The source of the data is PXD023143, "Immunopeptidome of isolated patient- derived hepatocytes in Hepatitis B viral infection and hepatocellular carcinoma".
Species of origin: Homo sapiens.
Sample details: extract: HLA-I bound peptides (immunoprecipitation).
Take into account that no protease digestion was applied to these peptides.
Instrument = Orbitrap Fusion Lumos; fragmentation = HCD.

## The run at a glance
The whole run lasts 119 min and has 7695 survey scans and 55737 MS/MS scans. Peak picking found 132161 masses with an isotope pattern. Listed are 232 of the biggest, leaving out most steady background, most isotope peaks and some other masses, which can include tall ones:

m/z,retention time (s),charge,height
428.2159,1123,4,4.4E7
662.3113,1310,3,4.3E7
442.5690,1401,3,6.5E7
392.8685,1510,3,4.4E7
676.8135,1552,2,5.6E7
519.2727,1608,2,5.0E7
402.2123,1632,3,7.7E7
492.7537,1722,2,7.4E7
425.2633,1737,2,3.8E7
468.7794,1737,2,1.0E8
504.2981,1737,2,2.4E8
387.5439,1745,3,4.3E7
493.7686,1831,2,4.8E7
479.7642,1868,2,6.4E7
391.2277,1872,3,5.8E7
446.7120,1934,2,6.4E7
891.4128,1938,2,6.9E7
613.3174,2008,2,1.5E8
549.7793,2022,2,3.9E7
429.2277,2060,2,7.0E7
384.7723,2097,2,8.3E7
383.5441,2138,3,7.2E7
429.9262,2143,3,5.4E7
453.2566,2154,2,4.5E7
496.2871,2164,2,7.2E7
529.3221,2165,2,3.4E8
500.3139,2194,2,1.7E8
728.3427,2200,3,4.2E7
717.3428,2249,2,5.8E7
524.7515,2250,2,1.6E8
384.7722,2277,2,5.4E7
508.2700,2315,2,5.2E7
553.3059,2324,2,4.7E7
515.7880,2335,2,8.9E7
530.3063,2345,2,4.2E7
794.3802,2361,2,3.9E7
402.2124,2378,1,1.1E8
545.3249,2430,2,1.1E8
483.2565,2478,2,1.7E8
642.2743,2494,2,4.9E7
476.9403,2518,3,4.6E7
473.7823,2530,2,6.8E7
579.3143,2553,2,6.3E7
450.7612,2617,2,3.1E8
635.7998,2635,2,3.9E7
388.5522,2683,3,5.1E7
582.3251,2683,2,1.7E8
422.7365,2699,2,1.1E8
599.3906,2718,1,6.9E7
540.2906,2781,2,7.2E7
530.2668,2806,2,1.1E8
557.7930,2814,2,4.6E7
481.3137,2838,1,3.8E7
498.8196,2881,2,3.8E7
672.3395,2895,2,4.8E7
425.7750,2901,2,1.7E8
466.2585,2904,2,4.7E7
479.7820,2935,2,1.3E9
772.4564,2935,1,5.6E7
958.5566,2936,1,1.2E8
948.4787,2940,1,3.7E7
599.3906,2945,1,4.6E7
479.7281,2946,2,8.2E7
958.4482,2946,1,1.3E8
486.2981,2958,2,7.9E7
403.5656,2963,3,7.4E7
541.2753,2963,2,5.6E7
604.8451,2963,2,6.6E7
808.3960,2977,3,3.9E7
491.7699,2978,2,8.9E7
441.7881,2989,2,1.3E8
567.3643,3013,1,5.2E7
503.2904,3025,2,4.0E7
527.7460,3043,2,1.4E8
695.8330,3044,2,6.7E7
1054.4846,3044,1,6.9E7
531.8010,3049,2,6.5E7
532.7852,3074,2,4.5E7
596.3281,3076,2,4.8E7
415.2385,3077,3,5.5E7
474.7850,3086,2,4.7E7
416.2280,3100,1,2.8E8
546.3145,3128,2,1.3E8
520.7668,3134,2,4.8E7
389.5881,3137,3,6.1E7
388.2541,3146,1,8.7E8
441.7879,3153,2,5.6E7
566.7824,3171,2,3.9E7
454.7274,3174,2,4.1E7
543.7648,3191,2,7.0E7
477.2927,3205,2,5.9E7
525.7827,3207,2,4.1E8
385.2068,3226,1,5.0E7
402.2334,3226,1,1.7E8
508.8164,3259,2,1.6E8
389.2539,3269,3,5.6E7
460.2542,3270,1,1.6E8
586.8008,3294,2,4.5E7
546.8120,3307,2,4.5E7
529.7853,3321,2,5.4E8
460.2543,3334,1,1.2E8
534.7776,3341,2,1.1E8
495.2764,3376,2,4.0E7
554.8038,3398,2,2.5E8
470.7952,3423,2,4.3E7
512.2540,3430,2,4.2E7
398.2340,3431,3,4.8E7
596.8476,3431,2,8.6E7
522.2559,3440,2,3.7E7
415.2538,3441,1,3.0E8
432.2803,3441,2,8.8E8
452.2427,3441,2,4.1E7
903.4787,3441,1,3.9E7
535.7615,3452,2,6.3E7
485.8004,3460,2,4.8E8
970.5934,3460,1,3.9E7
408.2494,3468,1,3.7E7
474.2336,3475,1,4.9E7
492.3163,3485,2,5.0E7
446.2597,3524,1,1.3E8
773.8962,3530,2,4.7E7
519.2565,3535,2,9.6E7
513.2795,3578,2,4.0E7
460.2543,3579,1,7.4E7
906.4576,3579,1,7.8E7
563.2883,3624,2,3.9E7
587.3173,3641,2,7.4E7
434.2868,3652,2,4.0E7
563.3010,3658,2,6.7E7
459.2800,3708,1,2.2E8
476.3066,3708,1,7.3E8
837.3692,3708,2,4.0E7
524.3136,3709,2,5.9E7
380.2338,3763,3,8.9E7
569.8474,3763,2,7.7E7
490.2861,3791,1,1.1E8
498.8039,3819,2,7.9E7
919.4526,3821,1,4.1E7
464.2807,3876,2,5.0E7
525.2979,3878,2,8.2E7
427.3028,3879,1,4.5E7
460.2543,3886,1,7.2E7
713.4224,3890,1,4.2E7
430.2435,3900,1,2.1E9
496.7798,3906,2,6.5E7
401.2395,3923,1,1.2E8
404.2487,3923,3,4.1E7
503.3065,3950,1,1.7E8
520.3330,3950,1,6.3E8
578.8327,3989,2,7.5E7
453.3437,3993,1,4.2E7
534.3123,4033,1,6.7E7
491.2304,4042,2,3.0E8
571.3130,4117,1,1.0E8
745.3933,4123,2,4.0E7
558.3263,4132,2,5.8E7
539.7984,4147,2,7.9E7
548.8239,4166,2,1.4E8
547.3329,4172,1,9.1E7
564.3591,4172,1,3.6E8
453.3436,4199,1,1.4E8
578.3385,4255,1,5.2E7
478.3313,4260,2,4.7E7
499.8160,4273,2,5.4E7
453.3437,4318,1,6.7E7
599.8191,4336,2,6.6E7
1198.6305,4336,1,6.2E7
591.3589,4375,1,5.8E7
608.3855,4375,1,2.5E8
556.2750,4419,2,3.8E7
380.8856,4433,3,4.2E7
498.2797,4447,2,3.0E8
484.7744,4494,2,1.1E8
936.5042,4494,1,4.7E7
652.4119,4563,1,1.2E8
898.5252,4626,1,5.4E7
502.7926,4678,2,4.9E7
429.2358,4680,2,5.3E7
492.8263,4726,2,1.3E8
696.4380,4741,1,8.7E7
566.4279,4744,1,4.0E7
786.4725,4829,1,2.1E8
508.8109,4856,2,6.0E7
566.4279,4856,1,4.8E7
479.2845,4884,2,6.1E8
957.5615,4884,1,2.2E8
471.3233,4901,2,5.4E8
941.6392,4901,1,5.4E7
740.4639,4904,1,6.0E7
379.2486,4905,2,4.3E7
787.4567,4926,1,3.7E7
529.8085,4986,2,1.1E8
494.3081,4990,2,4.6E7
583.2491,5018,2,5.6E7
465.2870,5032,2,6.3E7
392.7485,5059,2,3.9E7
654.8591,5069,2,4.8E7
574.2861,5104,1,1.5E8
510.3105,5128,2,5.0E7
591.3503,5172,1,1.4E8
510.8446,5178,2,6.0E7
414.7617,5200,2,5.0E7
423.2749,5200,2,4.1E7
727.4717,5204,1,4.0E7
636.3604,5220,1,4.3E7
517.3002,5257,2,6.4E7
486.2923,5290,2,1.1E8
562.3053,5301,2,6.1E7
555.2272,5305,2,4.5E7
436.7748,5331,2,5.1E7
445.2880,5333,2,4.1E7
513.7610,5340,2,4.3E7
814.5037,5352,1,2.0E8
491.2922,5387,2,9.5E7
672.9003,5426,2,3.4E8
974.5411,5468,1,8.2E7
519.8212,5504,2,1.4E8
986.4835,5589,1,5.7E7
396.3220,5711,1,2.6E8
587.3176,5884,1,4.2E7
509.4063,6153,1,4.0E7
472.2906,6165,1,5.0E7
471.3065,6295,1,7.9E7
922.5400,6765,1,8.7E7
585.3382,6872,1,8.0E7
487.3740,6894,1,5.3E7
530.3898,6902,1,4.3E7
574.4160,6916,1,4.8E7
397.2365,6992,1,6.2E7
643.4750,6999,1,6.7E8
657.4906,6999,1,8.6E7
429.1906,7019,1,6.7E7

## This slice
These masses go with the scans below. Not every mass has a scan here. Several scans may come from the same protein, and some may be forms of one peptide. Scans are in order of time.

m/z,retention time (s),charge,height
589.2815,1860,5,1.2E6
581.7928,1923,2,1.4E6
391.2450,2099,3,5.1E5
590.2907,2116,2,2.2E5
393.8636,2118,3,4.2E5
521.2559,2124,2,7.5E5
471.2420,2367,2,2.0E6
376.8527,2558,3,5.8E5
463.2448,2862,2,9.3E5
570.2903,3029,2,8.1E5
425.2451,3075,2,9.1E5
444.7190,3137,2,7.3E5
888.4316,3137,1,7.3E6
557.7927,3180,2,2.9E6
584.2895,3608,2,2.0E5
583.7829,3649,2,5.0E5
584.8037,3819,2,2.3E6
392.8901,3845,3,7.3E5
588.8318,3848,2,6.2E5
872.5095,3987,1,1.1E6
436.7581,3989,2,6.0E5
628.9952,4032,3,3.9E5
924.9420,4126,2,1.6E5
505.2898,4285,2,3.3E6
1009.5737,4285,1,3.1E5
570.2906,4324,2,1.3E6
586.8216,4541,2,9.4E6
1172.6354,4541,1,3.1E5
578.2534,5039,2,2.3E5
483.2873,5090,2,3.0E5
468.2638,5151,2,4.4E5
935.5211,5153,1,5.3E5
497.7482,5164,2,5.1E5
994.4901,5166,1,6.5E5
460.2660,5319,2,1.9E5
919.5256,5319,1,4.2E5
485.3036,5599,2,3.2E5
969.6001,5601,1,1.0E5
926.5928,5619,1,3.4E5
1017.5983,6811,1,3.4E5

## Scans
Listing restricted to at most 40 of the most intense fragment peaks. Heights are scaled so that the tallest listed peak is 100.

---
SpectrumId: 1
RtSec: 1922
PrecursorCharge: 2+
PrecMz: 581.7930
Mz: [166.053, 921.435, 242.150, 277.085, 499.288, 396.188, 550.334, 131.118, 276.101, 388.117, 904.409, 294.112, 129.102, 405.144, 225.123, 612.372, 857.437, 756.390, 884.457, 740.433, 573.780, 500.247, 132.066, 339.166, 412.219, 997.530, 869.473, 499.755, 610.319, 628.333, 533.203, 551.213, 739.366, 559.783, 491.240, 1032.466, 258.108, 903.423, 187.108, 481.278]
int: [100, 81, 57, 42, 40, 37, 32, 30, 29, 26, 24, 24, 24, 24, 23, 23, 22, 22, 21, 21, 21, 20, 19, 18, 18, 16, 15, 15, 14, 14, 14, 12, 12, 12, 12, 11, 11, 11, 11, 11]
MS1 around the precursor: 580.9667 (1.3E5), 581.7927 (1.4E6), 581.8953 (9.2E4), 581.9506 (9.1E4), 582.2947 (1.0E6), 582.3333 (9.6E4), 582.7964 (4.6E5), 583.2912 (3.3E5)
Assignments:
166.053 → y1
921.435 → y7
242.150 → b2
277.085 → y2-NH3
499.288 → b4
276.101 → y2-H2O
904.409 → y7-NH3
294.112 → y2
405.144 → y3-H2O
225.123 → b2-NH3
612.372 → b5
857.437 → y7-CH4SO
740.433 → b6
997.530 → b8
869.473 → b7
533.203 → y4-H2O
551.213 → y4
1032.466 → y8-NH3
258.108 → internal QE
903.423 → y7-H2O
481.278 → b4-H2O
Best candidate: LQKELQEQM(ox)
Conf.: firm
Protein: eIF5-mimic protein 2 (BZW1, Q7L1Q6)

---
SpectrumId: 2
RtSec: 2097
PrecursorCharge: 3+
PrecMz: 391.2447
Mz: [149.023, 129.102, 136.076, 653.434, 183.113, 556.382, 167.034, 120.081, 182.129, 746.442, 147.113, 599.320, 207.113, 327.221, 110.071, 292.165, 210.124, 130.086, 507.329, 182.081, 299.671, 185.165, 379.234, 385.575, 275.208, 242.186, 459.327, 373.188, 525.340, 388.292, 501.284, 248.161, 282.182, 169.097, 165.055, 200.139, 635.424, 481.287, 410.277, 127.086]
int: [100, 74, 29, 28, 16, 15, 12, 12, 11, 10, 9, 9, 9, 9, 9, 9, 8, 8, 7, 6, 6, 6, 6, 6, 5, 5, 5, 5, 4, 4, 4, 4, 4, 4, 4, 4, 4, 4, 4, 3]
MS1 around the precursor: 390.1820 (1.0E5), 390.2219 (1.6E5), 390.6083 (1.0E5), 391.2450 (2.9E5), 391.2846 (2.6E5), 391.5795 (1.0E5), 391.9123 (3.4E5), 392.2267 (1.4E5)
Assignments:
129.102 → y1-H2O
136.076 → Imm-Y
653.434 → y6
556.382 → y5
147.113 → y1
599.320 → b5-NH3
327.221 → y6²⁺
210.124 → b2-H2O
130.086 → y1-NH3
507.329 → internal PPALK
299.671 → b5-H2O²⁺
379.234 → internal PPAL
275.208 → y2
459.327 → y4
373.188 → b3-H2O
388.292 → y3
501.284 → b4-H2O
282.182 → internal PAL
200.139 → a2
410.277 → internal PALK
Best candidate: QVYKPPALKK
Conf.: firm
Protein: Zinc finger C2HC domain-containing protein 1A (ZC2HC1A, Q96GY0)

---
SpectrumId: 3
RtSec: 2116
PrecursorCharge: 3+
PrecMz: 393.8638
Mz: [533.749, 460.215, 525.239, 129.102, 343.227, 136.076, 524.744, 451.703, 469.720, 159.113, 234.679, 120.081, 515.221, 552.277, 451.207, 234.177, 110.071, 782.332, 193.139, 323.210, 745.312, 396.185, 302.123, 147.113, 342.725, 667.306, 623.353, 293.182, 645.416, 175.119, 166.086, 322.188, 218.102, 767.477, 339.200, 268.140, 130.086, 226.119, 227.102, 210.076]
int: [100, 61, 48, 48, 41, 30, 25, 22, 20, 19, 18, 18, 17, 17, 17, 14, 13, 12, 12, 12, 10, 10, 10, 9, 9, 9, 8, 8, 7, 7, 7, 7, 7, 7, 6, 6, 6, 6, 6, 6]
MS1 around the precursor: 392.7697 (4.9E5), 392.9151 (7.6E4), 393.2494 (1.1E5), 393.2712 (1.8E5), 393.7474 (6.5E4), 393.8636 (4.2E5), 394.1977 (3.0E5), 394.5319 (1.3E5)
Assignments:
533.749 → y8²⁺
525.239 → y8-NH3²⁺
524.744 → y8-H2O²⁺
469.720 → y7²⁺
120.081 → Imm-F
515.221 → internal QRDD
552.277 → y4
782.332 → y6
667.306 → y5
166.086 → y1
322.188 → y2
226.119 → y3²⁺
Best candidate: IQRDDTERF
Conf.: firm
Protein: Cytosolic purine 5'-nucleotidase (NT5C2, P49902)

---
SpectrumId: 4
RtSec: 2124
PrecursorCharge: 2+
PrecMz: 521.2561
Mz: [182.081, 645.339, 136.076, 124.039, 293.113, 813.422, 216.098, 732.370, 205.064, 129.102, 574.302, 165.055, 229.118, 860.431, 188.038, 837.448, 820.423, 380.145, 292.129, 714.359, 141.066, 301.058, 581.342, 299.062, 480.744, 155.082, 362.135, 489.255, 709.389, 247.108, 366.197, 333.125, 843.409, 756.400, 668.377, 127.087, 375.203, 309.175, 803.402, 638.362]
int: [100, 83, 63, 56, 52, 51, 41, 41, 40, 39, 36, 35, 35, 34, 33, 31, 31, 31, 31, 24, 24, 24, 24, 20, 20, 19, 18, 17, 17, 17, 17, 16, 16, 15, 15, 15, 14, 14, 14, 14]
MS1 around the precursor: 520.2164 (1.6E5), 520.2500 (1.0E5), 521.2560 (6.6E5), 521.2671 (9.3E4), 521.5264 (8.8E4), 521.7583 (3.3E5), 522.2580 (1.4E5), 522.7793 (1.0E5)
Assignments:
182.081 → y1
645.339 → b6
136.076 → Imm-Y
293.113 → y2-NH3
216.098 → internal SQ
732.370 → b7
205.064 → b2
574.302 → b5
860.431 → b8
837.448 → y7
820.423 → y7-NH3
380.145 → y3-NH3
292.129 → y2-H2O
714.359 → b7-H2O
141.066 → b2-CH4SO
581.342 → b6-CH4SO
489.255 → prec-CH4SO²⁺
709.389 → y6
333.125 → b3
843.409 → b8-NH3
668.377 → b7-CH4SO
Best candidate: GM(ox)QKLASQY
Conf.: firm
Protein: F-BAR and double SH3 domains protein 2 (FCHSD2, O94868)

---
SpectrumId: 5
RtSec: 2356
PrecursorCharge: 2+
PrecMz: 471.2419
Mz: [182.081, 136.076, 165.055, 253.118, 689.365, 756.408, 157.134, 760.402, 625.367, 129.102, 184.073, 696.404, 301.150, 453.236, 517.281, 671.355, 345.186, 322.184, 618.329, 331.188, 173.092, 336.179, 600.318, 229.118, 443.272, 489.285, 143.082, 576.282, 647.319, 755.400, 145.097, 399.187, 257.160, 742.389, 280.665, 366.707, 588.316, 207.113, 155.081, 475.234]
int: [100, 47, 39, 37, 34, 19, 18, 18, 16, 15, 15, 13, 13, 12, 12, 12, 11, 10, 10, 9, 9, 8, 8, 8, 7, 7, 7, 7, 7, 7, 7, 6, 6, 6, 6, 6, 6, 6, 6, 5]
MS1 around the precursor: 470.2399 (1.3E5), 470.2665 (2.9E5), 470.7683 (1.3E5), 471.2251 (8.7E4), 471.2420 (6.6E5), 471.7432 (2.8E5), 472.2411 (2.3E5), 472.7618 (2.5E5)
Assignments:
182.081 → y1
136.076 → Imm-Y
253.118 → y2
689.365 → b7
760.402 → b8
625.367 → b7-CH4SO
696.404 → b8-CH4SO
517.281 → b5
671.355 → b7-H2O
345.186 → b7²⁺
618.329 → b6
173.092 → internal TA
336.179 → b7-H2O²⁺
600.318 → b6-H2O
489.285 → a5
143.082 → internal AA
145.097 → internal TA-CO
257.160 → b3
742.389 → b8-H2O
155.081 → internal TA-H2O
Best candidate: AGKM(ox)ITAAY
Conf.: firm
Protein: RNA-binding protein 39 (RBM39, Q14498)

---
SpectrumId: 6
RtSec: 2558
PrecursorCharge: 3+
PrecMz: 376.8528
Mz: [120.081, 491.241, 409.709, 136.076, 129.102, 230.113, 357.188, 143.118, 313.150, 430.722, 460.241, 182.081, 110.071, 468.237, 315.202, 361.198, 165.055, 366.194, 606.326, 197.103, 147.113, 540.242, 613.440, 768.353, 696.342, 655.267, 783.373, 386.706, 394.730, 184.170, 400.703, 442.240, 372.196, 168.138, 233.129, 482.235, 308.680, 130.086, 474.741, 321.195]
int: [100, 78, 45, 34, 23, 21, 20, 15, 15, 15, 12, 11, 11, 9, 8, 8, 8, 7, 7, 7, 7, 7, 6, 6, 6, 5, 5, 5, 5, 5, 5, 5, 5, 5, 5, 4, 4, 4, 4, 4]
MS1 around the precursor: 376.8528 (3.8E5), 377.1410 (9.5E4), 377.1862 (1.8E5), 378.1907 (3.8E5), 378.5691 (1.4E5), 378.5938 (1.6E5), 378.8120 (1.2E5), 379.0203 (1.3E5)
Assignments:
120.081 → Imm-F
491.241 → y8²⁺
136.076 → Imm-Y
430.722 → b7²⁺
182.081 → y1
361.198 → b3
540.242 → y4
768.353 → y6
655.267 → y5
442.240 → internal GRID
482.235 → y8-H2O²⁺
Best candidate: FGRIDRDSY
Conf.: firm
Protein: Protein SCAF11 (SCAF11, Q99590)

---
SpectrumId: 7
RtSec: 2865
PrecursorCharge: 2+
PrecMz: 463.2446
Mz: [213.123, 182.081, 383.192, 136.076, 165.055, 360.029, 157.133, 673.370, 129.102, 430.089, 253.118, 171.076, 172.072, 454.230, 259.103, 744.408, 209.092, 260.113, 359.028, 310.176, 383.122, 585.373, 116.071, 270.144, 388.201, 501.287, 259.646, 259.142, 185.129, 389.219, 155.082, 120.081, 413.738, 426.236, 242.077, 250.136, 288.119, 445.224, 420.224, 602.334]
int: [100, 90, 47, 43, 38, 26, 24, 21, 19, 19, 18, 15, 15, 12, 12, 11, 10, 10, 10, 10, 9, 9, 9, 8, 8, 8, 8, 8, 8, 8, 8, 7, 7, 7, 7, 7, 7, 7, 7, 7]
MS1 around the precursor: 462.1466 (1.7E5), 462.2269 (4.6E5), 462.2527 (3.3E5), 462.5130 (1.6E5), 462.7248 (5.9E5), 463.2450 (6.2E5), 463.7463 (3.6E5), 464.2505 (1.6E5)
Relative to scan 5, this peptide measures about 15.99 Da lighter. The peaks in common include scan 5's y1 and y2. Shifted by that mass: that scan's b5 to 501.287, b6 to 602.334, b7 to 673.370, b8 to 744.408.
Assignments:
182.081 → y1
136.076 → Imm-Y
673.370 → b7
253.118 → y2
744.408 → b8
388.201 → b4
501.287 → b5
602.334 → b6
Best candidate: AGKMITAAY
Conf.: firm
Protein: RNA-binding protein 39 (RBM39, Q14498)

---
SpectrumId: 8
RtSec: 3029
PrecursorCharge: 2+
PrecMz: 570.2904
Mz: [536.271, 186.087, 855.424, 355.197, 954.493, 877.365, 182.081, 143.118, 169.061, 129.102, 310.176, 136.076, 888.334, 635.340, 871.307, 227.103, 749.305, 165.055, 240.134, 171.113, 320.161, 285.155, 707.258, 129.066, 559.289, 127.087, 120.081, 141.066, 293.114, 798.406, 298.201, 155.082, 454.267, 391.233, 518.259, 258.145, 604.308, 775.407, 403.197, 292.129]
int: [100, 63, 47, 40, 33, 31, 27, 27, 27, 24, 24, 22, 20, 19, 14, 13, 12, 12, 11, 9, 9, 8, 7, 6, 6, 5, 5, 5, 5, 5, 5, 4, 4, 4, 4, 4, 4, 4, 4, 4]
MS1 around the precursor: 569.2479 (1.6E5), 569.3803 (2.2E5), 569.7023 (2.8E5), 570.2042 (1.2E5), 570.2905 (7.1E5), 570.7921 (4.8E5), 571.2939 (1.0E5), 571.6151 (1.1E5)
Assignments:
536.271 → y4
186.087 → b2
855.424 → y7
355.197 → internal PEK
954.493 → y8
182.081 → y1
169.061 → b2-NH3
310.176 → y2
136.076 → Imm-Y
635.340 → y5
227.103 → internal PE
240.134 → internal EK-H2O
320.161 → internal VGY
285.155 → b3
798.406 → y6
454.267 → internal VPEK
518.259 → y4-H2O
258.145 → internal EK
604.308 → b6
Best candidate: GQVGYVPEKY
Conf.: firm
Protein: F-BAR and double SH3 domains protein 2 (FCHSD2, O94868)

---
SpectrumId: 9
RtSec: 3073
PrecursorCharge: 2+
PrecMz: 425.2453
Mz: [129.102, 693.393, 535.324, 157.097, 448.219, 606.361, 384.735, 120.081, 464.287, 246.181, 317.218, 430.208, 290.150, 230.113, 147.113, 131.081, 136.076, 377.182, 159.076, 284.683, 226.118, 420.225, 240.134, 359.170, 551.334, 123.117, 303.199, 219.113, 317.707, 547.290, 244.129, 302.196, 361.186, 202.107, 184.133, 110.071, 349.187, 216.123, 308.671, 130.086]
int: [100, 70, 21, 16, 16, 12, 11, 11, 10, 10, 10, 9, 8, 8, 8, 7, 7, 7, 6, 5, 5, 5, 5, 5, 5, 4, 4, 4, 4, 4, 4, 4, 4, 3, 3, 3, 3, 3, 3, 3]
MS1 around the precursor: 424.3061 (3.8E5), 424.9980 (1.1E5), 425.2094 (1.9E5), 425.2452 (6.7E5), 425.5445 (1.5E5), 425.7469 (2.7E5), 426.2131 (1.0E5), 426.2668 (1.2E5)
Assignments:
129.102 → a2
693.393 → y7
535.324 → y5
157.097 → b2
606.361 → y6
120.081 → Imm-F
464.287 → y4
246.181 → y2
317.218 → y3
290.150 → internal AAF
230.113 → internal SAA
147.113 → y1
131.081 → internal SA-CO
377.182 → internal SAAF
159.076 → internal SA
226.118 → b3-H2O
219.113 → internal AF
244.129 → b3
361.186 → internal AAFA
130.086 → y1-NH3
Best candidate: GVSAAFAVK
Conf.: firm
Protein: eIF5-mimic protein 2 (BZW1, Q7L1Q6)

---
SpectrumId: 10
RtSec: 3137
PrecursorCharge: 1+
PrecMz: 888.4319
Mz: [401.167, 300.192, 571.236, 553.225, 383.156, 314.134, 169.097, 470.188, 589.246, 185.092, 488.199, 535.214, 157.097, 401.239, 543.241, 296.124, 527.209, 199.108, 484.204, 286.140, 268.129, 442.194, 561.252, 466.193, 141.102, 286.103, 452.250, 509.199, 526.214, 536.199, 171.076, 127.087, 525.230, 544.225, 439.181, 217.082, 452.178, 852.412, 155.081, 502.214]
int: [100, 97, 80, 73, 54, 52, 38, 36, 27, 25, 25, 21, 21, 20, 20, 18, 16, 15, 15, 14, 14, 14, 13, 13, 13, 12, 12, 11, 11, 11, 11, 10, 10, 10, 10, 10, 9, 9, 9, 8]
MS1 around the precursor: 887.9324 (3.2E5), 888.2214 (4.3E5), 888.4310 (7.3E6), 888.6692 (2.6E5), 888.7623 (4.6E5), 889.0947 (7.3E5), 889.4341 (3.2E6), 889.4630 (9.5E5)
Assignments:
401.167 → b4
300.192 → y3
571.236 → b6-H2O
383.156 → b4-H2O
314.134 → internal PTD
169.097 → internal PA
470.188 → b5-H2O
589.246 → b6
185.092 → b2
488.199 → b5
157.097 → a2
401.239 → y4
296.124 → internal PTD-H2O
199.108 → internal PT
286.140 → b3
561.252 → a6
141.102 → internal PA-CO
217.082 → internal TD
502.214 → internal PTDST
Best candidate: SPTDSTPAL
Conf.: firm
Protein: Regulator of cell cycle RGCC (RGCC, Q9H4X1)

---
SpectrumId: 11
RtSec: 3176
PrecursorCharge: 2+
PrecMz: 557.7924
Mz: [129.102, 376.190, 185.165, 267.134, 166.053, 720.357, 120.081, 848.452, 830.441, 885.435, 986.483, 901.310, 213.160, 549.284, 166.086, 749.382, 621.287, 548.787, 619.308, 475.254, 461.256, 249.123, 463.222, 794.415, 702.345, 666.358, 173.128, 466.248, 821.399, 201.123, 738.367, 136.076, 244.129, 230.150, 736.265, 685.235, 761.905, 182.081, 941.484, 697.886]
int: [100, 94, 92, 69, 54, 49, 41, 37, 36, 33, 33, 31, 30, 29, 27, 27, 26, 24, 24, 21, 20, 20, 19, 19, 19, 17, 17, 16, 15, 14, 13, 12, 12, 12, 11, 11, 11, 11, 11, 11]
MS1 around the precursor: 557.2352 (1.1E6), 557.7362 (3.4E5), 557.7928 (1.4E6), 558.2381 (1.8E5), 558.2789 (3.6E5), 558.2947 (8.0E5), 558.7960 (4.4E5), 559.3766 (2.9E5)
Assignments:
267.134 → y2
720.357 → y6-H2O
120.081 → Imm-F
848.452 → b7
830.441 → b7-H2O
885.435 → y7
986.483 → y8
549.284 → prec-NH3²⁺
166.086 → y1
749.382 → b6
621.287 → b5
548.787 → prec-H2O²⁺
475.254 → b8²⁺
249.123 → y2-H2O
173.128 → internal VT-CO
466.248 → b8-H2O²⁺
201.123 → internal VT
738.367 → y6
244.129 → internal DK
230.150 → b2
Best candidate: KTFEDKVTF
Conf.: firm
Protein: von Willebrand factor A domain-containing protein 5A (VWA5A, O00534)

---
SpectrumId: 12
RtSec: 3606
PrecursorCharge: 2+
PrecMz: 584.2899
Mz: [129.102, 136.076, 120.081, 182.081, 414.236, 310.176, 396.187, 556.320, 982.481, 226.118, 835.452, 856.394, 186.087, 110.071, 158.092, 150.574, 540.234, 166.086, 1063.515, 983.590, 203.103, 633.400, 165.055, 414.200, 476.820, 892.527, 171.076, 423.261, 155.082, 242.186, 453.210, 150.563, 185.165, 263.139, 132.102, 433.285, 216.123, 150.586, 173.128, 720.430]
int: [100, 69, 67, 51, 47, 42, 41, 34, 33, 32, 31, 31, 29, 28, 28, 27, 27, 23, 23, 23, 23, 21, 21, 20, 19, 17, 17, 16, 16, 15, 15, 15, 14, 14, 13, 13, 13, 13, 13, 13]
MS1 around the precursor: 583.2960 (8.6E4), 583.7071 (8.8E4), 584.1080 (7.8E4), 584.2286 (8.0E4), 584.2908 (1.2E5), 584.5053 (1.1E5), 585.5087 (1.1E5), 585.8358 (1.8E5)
Assignments:
136.076 → Imm-Y
182.081 → y1
310.176 → y2
982.481 → y8
835.452 → y7
186.087 → b2
158.092 → a2
633.400 → y5
423.261 → y3
720.430 → y6
Best candidate: NAM(ox)DSPLLKY
Conf.: firm
Protein: Alpha-soluble NSF attachment protein (NAPA, P54920)

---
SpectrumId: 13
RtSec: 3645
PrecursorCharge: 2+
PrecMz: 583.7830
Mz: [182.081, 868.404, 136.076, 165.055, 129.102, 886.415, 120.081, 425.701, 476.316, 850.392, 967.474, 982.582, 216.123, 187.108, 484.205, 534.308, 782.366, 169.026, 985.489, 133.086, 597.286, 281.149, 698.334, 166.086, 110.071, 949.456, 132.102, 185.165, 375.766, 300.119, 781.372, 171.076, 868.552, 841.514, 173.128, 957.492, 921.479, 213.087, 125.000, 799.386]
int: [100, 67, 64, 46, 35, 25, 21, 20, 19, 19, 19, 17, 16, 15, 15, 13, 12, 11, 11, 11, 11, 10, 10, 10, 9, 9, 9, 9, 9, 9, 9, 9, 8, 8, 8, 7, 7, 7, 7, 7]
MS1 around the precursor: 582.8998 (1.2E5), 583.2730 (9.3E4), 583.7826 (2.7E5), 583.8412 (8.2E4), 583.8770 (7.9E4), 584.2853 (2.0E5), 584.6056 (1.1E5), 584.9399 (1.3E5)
Assignments:
182.081 → y1
868.404 → b9-H2O
136.076 → Imm-Y
886.415 → b9
967.474 → b10-H2O
187.108 → internal SV
484.205 → internal PSPSD
985.489 → b10
597.286 → b6
281.149 → y2
698.334 → b7
300.119 → internal PSD
781.372 → b8-H2O
957.492 → a10
799.386 → b8
Best candidate: LPSPSDTTSVY
Conf.: firm
Protein: Sterol regulatory element-binding protein 1 (SREBF1, P36956)

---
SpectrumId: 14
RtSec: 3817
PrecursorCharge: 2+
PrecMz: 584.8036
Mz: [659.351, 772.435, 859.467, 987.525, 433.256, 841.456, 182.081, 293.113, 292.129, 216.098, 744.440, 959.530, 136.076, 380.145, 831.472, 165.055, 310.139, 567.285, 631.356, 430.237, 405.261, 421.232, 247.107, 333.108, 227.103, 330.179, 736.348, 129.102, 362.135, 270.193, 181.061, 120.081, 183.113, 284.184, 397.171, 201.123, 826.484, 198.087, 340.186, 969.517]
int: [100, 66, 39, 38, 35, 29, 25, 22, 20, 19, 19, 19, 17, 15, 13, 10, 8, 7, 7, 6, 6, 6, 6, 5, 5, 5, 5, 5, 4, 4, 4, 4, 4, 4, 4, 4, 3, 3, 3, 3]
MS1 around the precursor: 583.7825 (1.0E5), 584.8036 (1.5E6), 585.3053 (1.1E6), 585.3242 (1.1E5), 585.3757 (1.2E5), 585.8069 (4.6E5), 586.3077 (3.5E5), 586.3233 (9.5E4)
Assignments:
659.351 → b5
772.435 → b6
859.467 → b7
987.525 → b8
433.256 → b3
841.456 → b7-H2O
182.081 → y1
293.113 → y2-NH3
292.129 → y2-H2O
216.098 → internal SQ
744.440 → a6
959.530 → a8
136.076 → Imm-Y
380.145 → y3-NH3
831.472 → a7
310.139 → y2
631.356 → a5
430.237 → b7²⁺
405.261 → a3
421.232 → b7-H2O²⁺
227.103 → internal PE
330.179 → b5²⁺
736.348 → y6
270.193 → b2
183.113 → internal LS-H2O
397.171 → y3
201.123 → internal LS
198.087 → internal SQ-H2O
340.186 → internal PEL
969.517 → b8-H2O
Best candidate: RLYPELSQY
Conf.: firm
Protein: Syntenin-1 (SDCBP, O00560)

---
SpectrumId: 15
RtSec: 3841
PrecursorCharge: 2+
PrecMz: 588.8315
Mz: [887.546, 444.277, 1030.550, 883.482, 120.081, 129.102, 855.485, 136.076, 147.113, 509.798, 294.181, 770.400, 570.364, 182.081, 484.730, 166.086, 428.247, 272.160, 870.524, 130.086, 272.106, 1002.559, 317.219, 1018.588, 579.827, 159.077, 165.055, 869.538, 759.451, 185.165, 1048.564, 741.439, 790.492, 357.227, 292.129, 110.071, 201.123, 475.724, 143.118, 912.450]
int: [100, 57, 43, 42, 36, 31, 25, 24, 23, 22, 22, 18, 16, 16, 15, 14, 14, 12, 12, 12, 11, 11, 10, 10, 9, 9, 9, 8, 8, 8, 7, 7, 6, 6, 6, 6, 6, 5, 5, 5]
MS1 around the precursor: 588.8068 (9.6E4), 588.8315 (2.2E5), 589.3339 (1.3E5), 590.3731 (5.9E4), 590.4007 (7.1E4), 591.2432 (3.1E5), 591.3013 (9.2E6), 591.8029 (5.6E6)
Assignments:
887.546 → y7
444.277 → y7²⁺
1030.550 → b9
883.482 → b8
120.081 → Imm-F
129.102 → y1-H2O
855.485 → a8
147.113 → y1
509.798 → y8²⁺
294.181 → y2
770.400 → b7
870.524 → y7-NH3
130.086 → y1-NH3
272.106 → b3-H2O
1002.559 → a9
1018.588 → y8
579.827 → prec-H2O²⁺
159.077 → b2
741.439 → internal PLRNIF
790.492 → y6
Best candidate: GTMPLRNIFK
Conf.: firm
Protein: Very-long-chain enoyl-CoA reductase (TECR, Q9NZ01)

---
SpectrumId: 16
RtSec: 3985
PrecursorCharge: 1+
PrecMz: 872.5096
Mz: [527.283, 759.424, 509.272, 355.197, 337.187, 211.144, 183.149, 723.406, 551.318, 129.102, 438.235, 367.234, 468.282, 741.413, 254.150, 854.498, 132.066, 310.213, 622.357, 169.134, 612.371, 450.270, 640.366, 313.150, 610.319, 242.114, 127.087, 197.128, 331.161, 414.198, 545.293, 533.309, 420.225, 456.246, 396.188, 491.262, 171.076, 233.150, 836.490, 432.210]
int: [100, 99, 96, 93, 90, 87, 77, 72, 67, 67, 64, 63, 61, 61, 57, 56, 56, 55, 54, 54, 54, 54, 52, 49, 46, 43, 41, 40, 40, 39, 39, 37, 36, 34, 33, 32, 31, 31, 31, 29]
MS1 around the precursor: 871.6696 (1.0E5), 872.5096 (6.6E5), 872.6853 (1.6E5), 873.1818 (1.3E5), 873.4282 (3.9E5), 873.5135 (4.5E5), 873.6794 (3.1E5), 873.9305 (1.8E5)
Assignments:
527.283 → internal PVGTTA
759.424 → y8
355.197 → internal PVGT
211.144 → b2
183.149 → a2
723.406 → b8-H2O
551.318 → b6-H2O
367.234 → b4
468.282 → b5
741.413 → b8
254.150 → internal PVG
854.498 → prec-H2O
310.213 → b3
622.357 → b7-H2O
169.134 → internal PV-CO
612.371 → a7
450.270 → b5-H2O
640.366 → b7
197.128 → internal PV
331.161 → internal GTTA
545.293 → y6-H2O
456.246 → internal PVGTT
233.150 → y2
Best candidate: LPVGTTATL
Conf.: firm
Protein: Very-long-chain enoyl-CoA reductase (TECR, Q9NZ01)

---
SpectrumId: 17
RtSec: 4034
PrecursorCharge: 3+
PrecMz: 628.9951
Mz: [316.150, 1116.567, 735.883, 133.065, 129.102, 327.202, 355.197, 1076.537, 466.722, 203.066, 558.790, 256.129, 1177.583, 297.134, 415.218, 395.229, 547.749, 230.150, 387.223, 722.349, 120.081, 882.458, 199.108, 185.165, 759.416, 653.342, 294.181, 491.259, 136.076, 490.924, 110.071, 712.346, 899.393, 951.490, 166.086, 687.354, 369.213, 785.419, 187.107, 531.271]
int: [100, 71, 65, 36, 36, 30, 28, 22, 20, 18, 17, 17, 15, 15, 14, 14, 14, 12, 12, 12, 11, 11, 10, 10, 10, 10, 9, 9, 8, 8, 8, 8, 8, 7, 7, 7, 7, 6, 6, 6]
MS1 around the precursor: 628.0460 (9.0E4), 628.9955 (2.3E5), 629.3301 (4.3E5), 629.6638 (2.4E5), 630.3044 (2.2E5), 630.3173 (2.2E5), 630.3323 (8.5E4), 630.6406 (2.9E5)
Assignments:
316.150 → b3
1116.567 → y10
735.883 → y14²⁺
355.197 → internal VPTG
203.066 → b2
558.790 → y10²⁺
256.129 → internal PTG
415.218 → b4
395.229 → y3
230.150 → internal TK
387.223 → a4
120.081 → Imm-F
882.458 → y8
199.108 → internal PT
294.181 → y2
110.071 → Imm-H
712.346 → y6
166.086 → y1
687.354 → y13²⁺
785.419 → y15²⁺
Best candidate: SDLVPTGVPHAVTTDTKF
Conf.: firm
Protein: Cytochrome P450 2C8 (CYP2C8, P10632)

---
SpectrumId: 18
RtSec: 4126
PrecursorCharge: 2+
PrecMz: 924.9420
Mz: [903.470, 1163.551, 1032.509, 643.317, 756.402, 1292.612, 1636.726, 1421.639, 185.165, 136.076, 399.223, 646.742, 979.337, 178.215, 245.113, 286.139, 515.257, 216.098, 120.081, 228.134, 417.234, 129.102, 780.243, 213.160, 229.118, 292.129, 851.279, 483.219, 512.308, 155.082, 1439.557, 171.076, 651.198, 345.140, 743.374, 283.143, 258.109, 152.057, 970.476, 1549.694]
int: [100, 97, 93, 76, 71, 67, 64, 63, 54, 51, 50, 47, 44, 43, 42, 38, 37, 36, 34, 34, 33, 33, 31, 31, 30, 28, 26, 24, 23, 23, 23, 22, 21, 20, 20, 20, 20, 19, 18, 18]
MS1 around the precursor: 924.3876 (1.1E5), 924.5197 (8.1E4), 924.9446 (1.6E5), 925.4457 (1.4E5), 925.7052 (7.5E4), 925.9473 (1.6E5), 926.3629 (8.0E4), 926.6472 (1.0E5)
Assignments:
903.470 → y8
1163.551 → y10
1032.509 → y9
643.317 → y6
756.402 → y7
1636.726 → y14
1421.639 → y12
185.165 → a2
245.113 → y2
515.257 → y5
216.098 → internal SQ
120.081 → Imm-F
213.160 → b2
155.082 → internal GP
345.140 → internal SQE
258.109 → internal QE
1549.694 → y13
Best candidate: LVSQEEMEFIQRGGPE
Conf.: firm
Protein: Alpha-ketoglutarate dehydrogenase component 4 (KGD4, P82909)

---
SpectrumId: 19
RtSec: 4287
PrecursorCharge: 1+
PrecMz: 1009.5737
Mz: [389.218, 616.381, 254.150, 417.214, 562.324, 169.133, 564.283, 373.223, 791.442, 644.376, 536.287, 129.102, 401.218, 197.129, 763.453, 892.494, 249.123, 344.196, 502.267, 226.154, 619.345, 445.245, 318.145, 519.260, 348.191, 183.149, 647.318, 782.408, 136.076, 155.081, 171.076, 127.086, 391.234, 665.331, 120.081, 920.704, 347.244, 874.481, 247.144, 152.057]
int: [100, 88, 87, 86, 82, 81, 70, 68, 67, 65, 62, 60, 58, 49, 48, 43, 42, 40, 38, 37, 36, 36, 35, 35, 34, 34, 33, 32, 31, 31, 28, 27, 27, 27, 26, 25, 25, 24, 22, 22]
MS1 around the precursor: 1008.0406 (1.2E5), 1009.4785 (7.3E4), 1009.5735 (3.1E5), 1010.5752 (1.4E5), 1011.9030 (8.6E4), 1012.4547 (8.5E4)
Assignments:
616.381 → a6
254.150 → internal GPV
417.214 → internal VYGP
562.324 → y5
791.442 → b7
644.376 → b6
401.218 → internal GPVF
763.453 → a7
892.494 → b8
344.196 → internal PVF
619.345 → y6
445.245 → internal PVFT
318.145 → internal YGP
348.191 → y3-H2O
782.408 → y7
136.076 → Imm-Y
391.234 → b3
120.081 → Imm-F
874.481 → b8-H2O
Best candidate: KVYGPVFTV
Conf.: firm
Protein: Cytochrome P450 2C8 (CYP2C8, P10632) (or a close relative)

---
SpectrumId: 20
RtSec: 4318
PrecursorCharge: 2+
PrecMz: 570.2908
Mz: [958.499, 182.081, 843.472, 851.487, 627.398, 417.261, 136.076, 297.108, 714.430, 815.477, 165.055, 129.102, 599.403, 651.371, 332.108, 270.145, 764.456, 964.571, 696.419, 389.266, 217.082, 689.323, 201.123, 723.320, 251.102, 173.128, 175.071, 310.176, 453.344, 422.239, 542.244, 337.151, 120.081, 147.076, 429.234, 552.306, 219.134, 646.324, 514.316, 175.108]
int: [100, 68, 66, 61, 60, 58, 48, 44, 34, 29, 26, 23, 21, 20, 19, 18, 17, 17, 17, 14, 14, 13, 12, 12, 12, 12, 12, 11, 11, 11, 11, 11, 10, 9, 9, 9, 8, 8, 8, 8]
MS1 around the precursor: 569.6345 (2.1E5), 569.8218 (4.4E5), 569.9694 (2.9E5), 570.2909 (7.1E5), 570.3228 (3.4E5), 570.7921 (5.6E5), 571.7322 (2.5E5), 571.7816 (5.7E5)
Assignments:
958.499 → b8
182.081 → y1
843.472 → b7
627.398 → b5
417.261 → b3
136.076 → Imm-Y
297.108 → y2
714.430 → b6
815.477 → a7
599.403 → a5
332.108 → internal SED
696.419 → b6-H2O
389.266 → a3
217.082 → internal SE
201.123 → internal LS
723.320 → y6
173.128 → internal LS-CO
422.239 → b7²⁺
542.244 → internal PLSED
120.081 → Imm-F
514.316 → b4
Best candidate: RIFPLSEDY
Conf.: firm
Protein: Serglycin (SRGN, P10124)

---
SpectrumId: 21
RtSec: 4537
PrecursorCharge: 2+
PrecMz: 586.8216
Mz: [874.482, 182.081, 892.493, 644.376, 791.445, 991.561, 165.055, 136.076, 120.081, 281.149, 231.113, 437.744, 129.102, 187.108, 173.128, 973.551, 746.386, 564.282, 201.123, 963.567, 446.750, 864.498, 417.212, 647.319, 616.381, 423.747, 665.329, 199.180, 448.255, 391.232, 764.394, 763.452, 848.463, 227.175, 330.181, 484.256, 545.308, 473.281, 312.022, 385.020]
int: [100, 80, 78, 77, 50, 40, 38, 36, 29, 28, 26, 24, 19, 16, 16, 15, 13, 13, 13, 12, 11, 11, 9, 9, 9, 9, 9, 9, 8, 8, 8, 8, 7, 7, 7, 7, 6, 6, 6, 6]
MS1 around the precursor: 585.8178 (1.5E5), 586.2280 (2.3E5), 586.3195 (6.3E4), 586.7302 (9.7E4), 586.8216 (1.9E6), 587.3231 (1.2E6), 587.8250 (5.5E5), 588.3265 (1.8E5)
Compared with scan 19, this peptide measures about 163.06 Da heavier. Shared peaks include scan 19's b3, b6, b7 and b8.
Assignments:
874.482 → b8-H2O
182.081 → y1
892.493 → b8
644.376 → b6
791.445 → b7
991.561 → b9
136.076 → Imm-Y
120.081 → Imm-F
281.149 → y2
437.744 → b8-H2O²⁺
173.128 → internal TV-CO
973.551 → b9-H2O
201.123 → internal TV
963.567 → a9
446.750 → b8²⁺
864.498 → a8
417.212 → internal VYGP
616.381 → a6
448.255 → b4
391.232 → b3
764.394 → y7-H2O
763.452 → a7
545.308 → b5
Best candidate: KVYGPVFTVY
Conf.: firm
Protein: Cytochrome P450 2C8 (CYP2C8, P10632) (or a close relative)

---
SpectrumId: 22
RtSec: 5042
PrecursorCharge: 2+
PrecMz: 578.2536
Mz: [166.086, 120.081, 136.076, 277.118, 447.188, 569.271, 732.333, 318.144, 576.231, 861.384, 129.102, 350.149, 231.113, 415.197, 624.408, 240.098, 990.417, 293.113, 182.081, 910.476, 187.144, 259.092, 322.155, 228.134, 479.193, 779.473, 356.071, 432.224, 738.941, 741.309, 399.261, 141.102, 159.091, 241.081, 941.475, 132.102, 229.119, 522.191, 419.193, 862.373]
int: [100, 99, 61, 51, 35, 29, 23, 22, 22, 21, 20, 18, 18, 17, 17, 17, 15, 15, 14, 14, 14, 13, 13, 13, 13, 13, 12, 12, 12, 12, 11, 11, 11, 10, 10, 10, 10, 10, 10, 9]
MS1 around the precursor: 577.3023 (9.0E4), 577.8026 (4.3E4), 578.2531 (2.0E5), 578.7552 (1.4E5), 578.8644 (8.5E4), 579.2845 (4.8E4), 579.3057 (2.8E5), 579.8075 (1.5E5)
Assignments:
166.086 → y1
120.081 → Imm-F
136.076 → Imm-Y
277.118 → y2-H2O
447.188 → internal PGYE
569.271 → b5
732.333 → b6
318.144 → internal PGY
576.231 → internal PGYEE
861.384 → b7
415.197 → b3
990.417 → b8
293.113 → internal YE
259.092 → internal EE
741.309 → y6
159.091 → Imm-W
241.081 → internal EE-H2O
Best candidate: IWDPGYEEF
Conf.: firm
Protein: Sodium-dependent neutral amino acid transporter B(0)AT1 (SLC6A19, Q695T7)

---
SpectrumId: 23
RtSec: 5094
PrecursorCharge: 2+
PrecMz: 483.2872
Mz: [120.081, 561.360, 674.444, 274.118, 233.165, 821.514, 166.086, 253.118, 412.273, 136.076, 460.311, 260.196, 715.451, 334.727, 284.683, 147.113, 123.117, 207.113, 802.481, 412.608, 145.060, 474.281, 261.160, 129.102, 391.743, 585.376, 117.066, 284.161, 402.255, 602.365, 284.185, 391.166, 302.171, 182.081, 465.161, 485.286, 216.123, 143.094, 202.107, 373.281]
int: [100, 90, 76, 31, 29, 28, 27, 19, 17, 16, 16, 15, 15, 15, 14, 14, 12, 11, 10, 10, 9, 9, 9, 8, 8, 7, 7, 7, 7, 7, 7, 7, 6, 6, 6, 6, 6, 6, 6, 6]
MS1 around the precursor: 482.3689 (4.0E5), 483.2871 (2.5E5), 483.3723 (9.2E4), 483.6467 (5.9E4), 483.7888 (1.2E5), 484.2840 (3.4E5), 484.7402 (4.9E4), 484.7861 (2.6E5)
Assignments:
120.081 → Imm-F
561.360 → y5
674.444 → y6
274.118 → b3-H2O
233.165 → internal FL-CO
821.514 → y7
460.311 → y4
260.196 → y2
147.113 → y1
145.060 → b2
474.281 → prec-H2O²⁺
261.160 → internal FL
129.102 → y1-H2O
117.066 → a2
284.161 → internal LTS-H2O
402.255 → y7-H2O²⁺
302.171 → internal LTS
373.281 → y3
Best candidate: GSFLTSLLK
Conf.: firm
Protein: Integrator complex subunit 11 (INTS11, Q5TA45)

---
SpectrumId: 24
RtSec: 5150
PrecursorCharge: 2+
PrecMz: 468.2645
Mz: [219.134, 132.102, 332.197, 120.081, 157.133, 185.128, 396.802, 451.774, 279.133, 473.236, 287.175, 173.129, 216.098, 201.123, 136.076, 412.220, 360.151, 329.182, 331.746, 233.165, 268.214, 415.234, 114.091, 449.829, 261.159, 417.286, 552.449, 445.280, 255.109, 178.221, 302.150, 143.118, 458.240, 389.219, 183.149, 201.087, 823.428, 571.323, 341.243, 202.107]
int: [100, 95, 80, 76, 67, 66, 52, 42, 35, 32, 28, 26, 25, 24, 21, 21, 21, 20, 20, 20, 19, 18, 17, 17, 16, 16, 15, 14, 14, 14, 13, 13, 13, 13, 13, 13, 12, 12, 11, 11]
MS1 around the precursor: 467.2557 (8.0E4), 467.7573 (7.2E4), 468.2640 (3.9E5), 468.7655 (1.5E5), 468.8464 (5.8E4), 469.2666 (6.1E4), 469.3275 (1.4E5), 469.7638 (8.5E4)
Assignments:
219.134 → y2
132.102 → y1
332.197 → b3
120.081 → Imm-F
157.133 → a2
185.128 → b2
473.236 → y5-H2O
216.098 → internal SQ
201.123 → y2-H2O
360.151 → internal GSQS
329.182 → y3-H2O
233.165 → internal FL-CO
114.091 → y1-H2O
261.159 → internal FL
417.286 → a4
445.280 → b4
389.219 → internal AFLG
571.323 → b6-H2O
Best candidate: LAFLGSQSL
Conf.: good
Alternatives: LFAIGSQLS [speculative]
The fragments do not clearly separate these candidates.
Protein: U5 small nuclear ribonucleoprotein TSSC4 (TSSC4, Q9Y5U2)

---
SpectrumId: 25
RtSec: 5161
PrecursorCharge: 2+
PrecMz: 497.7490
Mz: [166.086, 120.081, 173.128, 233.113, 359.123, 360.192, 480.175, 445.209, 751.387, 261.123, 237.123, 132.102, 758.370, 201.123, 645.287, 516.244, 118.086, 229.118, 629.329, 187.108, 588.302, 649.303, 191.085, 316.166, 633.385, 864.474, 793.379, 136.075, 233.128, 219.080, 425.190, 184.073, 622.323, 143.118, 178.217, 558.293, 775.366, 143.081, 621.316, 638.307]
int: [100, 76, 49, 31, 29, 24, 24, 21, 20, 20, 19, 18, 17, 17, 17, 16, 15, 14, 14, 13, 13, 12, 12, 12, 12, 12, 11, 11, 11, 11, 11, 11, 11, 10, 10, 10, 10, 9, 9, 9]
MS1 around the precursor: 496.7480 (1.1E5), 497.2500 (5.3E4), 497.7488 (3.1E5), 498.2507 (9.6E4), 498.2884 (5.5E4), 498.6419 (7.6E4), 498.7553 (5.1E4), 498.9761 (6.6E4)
Assignments:
166.086 → y1
120.081 → Imm-F
445.209 → internal PFAE
237.123 → y2
758.370 → b7
645.287 → internal PFAEAE
516.244 → internal PFAEA
629.329 → b6
316.166 → internal PFA
558.293 → b5
Best candidate: LPFAEAEAF
Conf.: good
Alternatives: PFAEAEAFL [speculative]
The fragments do not clearly separate these candidates.
Protein: MAP7 domain-containing protein 1 (MAP7D1, Q3KQU3)

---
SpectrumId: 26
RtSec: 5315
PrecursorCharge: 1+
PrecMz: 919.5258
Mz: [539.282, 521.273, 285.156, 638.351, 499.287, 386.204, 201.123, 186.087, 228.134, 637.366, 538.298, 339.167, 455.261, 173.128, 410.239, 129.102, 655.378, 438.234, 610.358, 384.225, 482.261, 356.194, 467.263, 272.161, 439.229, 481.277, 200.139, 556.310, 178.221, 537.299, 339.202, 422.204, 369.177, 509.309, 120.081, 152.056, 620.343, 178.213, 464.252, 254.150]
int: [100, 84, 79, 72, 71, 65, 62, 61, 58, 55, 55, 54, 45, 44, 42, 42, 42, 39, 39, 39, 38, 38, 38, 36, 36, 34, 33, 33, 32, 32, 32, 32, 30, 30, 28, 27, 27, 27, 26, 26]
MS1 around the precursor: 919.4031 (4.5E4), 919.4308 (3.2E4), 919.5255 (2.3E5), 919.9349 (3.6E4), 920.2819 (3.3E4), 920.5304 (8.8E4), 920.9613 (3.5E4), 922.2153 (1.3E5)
Assignments:
539.282 → b6-NH3
285.156 → internal VAN
638.351 → b7-NH3
499.287 → b5
386.204 → b4
201.123 → b2
186.087 → internal AN
228.134 → internal NL
637.366 → b7-H2O
538.298 → b6-H2O
173.128 → a2
655.378 → b7
384.225 → internal NLGV
482.261 → b5-NH3
356.194 → internal ANLG
272.161 → b3
481.277 → b5-H2O
200.139 → internal NL-CO
556.310 → b6
369.177 → b4-NH3
120.081 → Imm-F
Best candidate: TVANLGVVF
Conf.: firm
Protein: Rho GTPase-activating protein 10 (ARHGAP10, A1A4S6) (or a close relative)

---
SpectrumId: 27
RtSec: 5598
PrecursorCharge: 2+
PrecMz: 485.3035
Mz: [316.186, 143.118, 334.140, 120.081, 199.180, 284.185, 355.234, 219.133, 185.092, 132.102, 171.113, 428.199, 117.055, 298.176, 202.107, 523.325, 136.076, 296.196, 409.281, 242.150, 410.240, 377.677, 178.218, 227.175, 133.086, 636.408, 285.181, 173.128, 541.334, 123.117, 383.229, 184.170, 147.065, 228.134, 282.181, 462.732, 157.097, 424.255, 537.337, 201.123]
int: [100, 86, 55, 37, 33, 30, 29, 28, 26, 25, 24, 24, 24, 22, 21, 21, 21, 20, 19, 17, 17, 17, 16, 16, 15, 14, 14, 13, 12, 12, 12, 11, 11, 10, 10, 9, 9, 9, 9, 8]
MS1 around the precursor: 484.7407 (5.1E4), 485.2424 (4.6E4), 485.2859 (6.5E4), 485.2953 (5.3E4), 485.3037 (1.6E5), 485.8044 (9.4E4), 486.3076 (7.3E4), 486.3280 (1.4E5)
Assignments:
316.186 → y3
199.180 → a2
355.234 → b3
219.133 → y2
132.102 → y1
298.176 → y3-H2O
523.325 → b5-H2O
227.175 → b2
636.408 → b6-H2O
541.334 → b5
201.123 → y2-H2O
Best candidate: ILQVSIPSL
Conf.: firm
Protein: Liprin-beta-1 (PPFIBP1, Q86W92)

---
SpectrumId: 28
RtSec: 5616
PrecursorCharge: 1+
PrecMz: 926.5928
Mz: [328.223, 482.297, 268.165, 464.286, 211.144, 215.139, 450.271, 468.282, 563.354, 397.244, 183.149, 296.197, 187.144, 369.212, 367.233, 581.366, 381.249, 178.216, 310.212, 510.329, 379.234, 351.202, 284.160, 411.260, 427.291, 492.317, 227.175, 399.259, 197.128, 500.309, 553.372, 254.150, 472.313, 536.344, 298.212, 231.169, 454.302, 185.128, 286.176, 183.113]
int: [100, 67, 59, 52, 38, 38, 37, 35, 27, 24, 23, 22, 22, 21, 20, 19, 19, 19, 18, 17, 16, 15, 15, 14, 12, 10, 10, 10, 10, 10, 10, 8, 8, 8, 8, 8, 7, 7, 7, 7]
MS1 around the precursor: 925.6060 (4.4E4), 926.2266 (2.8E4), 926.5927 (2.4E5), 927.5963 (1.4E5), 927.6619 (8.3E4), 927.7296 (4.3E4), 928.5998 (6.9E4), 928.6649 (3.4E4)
Assignments:
328.223 → b3
482.297 → b5-H2O
268.165 → internal LAT-H2O
215.139 → b2
187.144 → a2
369.212 → internal ATVP
581.366 → b6-H2O
381.249 → b4-H2O
310.212 → y3-H2O
510.329 → y5-H2O
411.260 → internal TVPL
427.291 → y4
399.259 → b4
500.309 → b5
472.313 → a5
298.212 → internal ILA
231.169 → y2
286.176 → internal LAT
Best candidate: TILATVPLV
Conf.: firm
Protein: Sterol regulatory element-binding protein 1 (SREBF1, P36956)

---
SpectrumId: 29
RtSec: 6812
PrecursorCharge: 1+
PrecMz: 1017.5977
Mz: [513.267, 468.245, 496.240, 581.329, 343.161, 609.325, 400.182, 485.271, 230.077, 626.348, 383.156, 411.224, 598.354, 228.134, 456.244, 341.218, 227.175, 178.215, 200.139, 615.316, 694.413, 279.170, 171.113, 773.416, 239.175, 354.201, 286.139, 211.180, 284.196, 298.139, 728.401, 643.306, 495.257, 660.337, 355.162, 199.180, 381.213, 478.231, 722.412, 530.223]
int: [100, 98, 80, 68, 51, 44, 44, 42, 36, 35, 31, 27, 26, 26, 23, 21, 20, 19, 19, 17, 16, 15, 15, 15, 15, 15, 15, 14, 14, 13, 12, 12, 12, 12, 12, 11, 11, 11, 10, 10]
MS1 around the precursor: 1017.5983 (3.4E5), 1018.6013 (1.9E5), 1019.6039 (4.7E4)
Assignments:
513.267 → b5
496.240 → b5-NH3
343.161 → internal LDN
609.325 → b6-NH3
400.182 → b4
485.271 → a5
626.348 → b6
383.156 → b4-NH3
598.354 → a6
456.244 → internal LDNI
341.218 → internal NII
279.170 → y2
171.113 → b2
286.139 → b3
495.257 → b5-H2O
722.412 → b7-NH3
Best candidate: GLDNIILFL
Conf.: good
Protein: LIM and calponin homology domains-containing protein 1 (LIMCH1, Q9UPQ0)

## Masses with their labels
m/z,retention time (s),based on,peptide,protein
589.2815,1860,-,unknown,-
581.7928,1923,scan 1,LQKELQEQM(ox),BZW1
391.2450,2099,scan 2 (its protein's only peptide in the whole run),QVYKPPALKK,ZC2HC1A (rests on one peptide)
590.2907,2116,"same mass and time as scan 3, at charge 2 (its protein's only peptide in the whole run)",IQRDDTERF,NT5C2 (rests on one peptide)
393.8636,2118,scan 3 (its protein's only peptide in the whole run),IQRDDTERF,NT5C2 (rests on one peptide)
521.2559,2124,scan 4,GM(ox)QKLASQY,FCHSD2
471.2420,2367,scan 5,AGKM(ox)ITAAY,RBM39
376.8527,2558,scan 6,FGRIDRDSY,SCAF11
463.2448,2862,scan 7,AGKMITAAY,RBM39
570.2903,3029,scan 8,GQVGYVPEKY,FCHSD2
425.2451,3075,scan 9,GVSAAFAVK,BZW1
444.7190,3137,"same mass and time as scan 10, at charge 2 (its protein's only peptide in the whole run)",SPTDSTPAL,RGCC (rests on one peptide)
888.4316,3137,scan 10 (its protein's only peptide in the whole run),SPTDSTPAL,RGCC (rests on one peptide)
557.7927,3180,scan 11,KTFEDKVTF,VWA5A
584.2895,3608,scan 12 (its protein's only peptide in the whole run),NAM(ox)DSPLLKY,NAPA (rests on one peptide)
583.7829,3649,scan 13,LPSPSDTTSVY,SREBF1
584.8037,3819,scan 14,RLYPELSQY,SDCBP
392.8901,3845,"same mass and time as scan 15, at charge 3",GTMPLRNIFK,TECR
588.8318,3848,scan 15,GTMPLRNIFK,TECR
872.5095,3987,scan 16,LPVGTTATL,TECR
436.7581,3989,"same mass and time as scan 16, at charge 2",LPVGTTATL,TECR
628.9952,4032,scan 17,SDLVPTGVPHAVTTDTKF,CYP2C8
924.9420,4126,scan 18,LVSQEEMEFIQRGGPE,KGD4
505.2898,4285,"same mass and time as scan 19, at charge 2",KVYGPVFTV,CYP2C8 (or a close relative)
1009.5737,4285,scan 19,KVYGPVFTV,CYP2C8 (or a close relative)
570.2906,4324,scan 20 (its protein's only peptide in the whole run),RIFPLSEDY,SRGN (rests on one peptide)
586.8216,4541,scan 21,KVYGPVFTVY,CYP2C8 (or a close relative)
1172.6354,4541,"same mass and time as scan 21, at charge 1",KVYGPVFTVY,CYP2C8 (or a close relative)
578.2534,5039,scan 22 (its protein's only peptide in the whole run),IWDPGYEEF,SLC6A19 (rests on one peptide)
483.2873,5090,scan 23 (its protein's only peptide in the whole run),GSFLTSLLK,INTS11 (rests on one peptide)
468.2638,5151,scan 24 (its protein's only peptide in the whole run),LAFLGSQSL,TSSC4 (rests on one peptide)
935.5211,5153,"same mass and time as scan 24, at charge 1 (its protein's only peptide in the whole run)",LAFLGSQSL,TSSC4 (rests on one peptide)
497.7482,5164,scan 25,LPFAEAEAF,MAP7D1
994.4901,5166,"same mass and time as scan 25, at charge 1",LPFAEAEAF,MAP7D1
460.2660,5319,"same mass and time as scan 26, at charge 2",TVANLGVVF,ARHGAP10 (or a close relative)
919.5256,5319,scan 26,TVANLGVVF,ARHGAP10 (or a close relative)
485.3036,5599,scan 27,ILQVSIPSL,PPFIBP1
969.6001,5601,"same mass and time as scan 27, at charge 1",ILQVSIPSL,PPFIBP1
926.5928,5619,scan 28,TILATVPLV,SREBF1
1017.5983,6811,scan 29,GLDNIILFL,LIMCH1

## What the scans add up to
- Scans 1 and 9: 2 peptides of eIF5-mimic protein 2 (BZW1, Q7L1Q6). These scans cover residues 180-188 and 257-265 of its 419 residues.
- Scans 4 and 8: 2 peptides of F-BAR and double SH3 domains protein 2 (FCHSD2, O94868). These scans cover residues 56-64 and 515-524 of its 740 residues.
- Scans 13 and 28: 2 peptides of Sterol regulatory element-binding protein 1 (SREBF1, P36956). These scans cover residues 289-297 and 512-522 of its 1147 residues.
- Scans 15 and 16: 2 peptides of Very-long-chain enoyl-CoA reductase (TECR, Q9NZ01). These scans cover residues 68-76 and 154-163 of its 308 residues.
- Scans 17, 19 and 21: 3 peptides of Cytochrome P450 2C8 (CYP2C8, P10632). These scans cover residues 59-68 and 359-376 of its 490 residues. 2 of the peptides could also come from a close relative.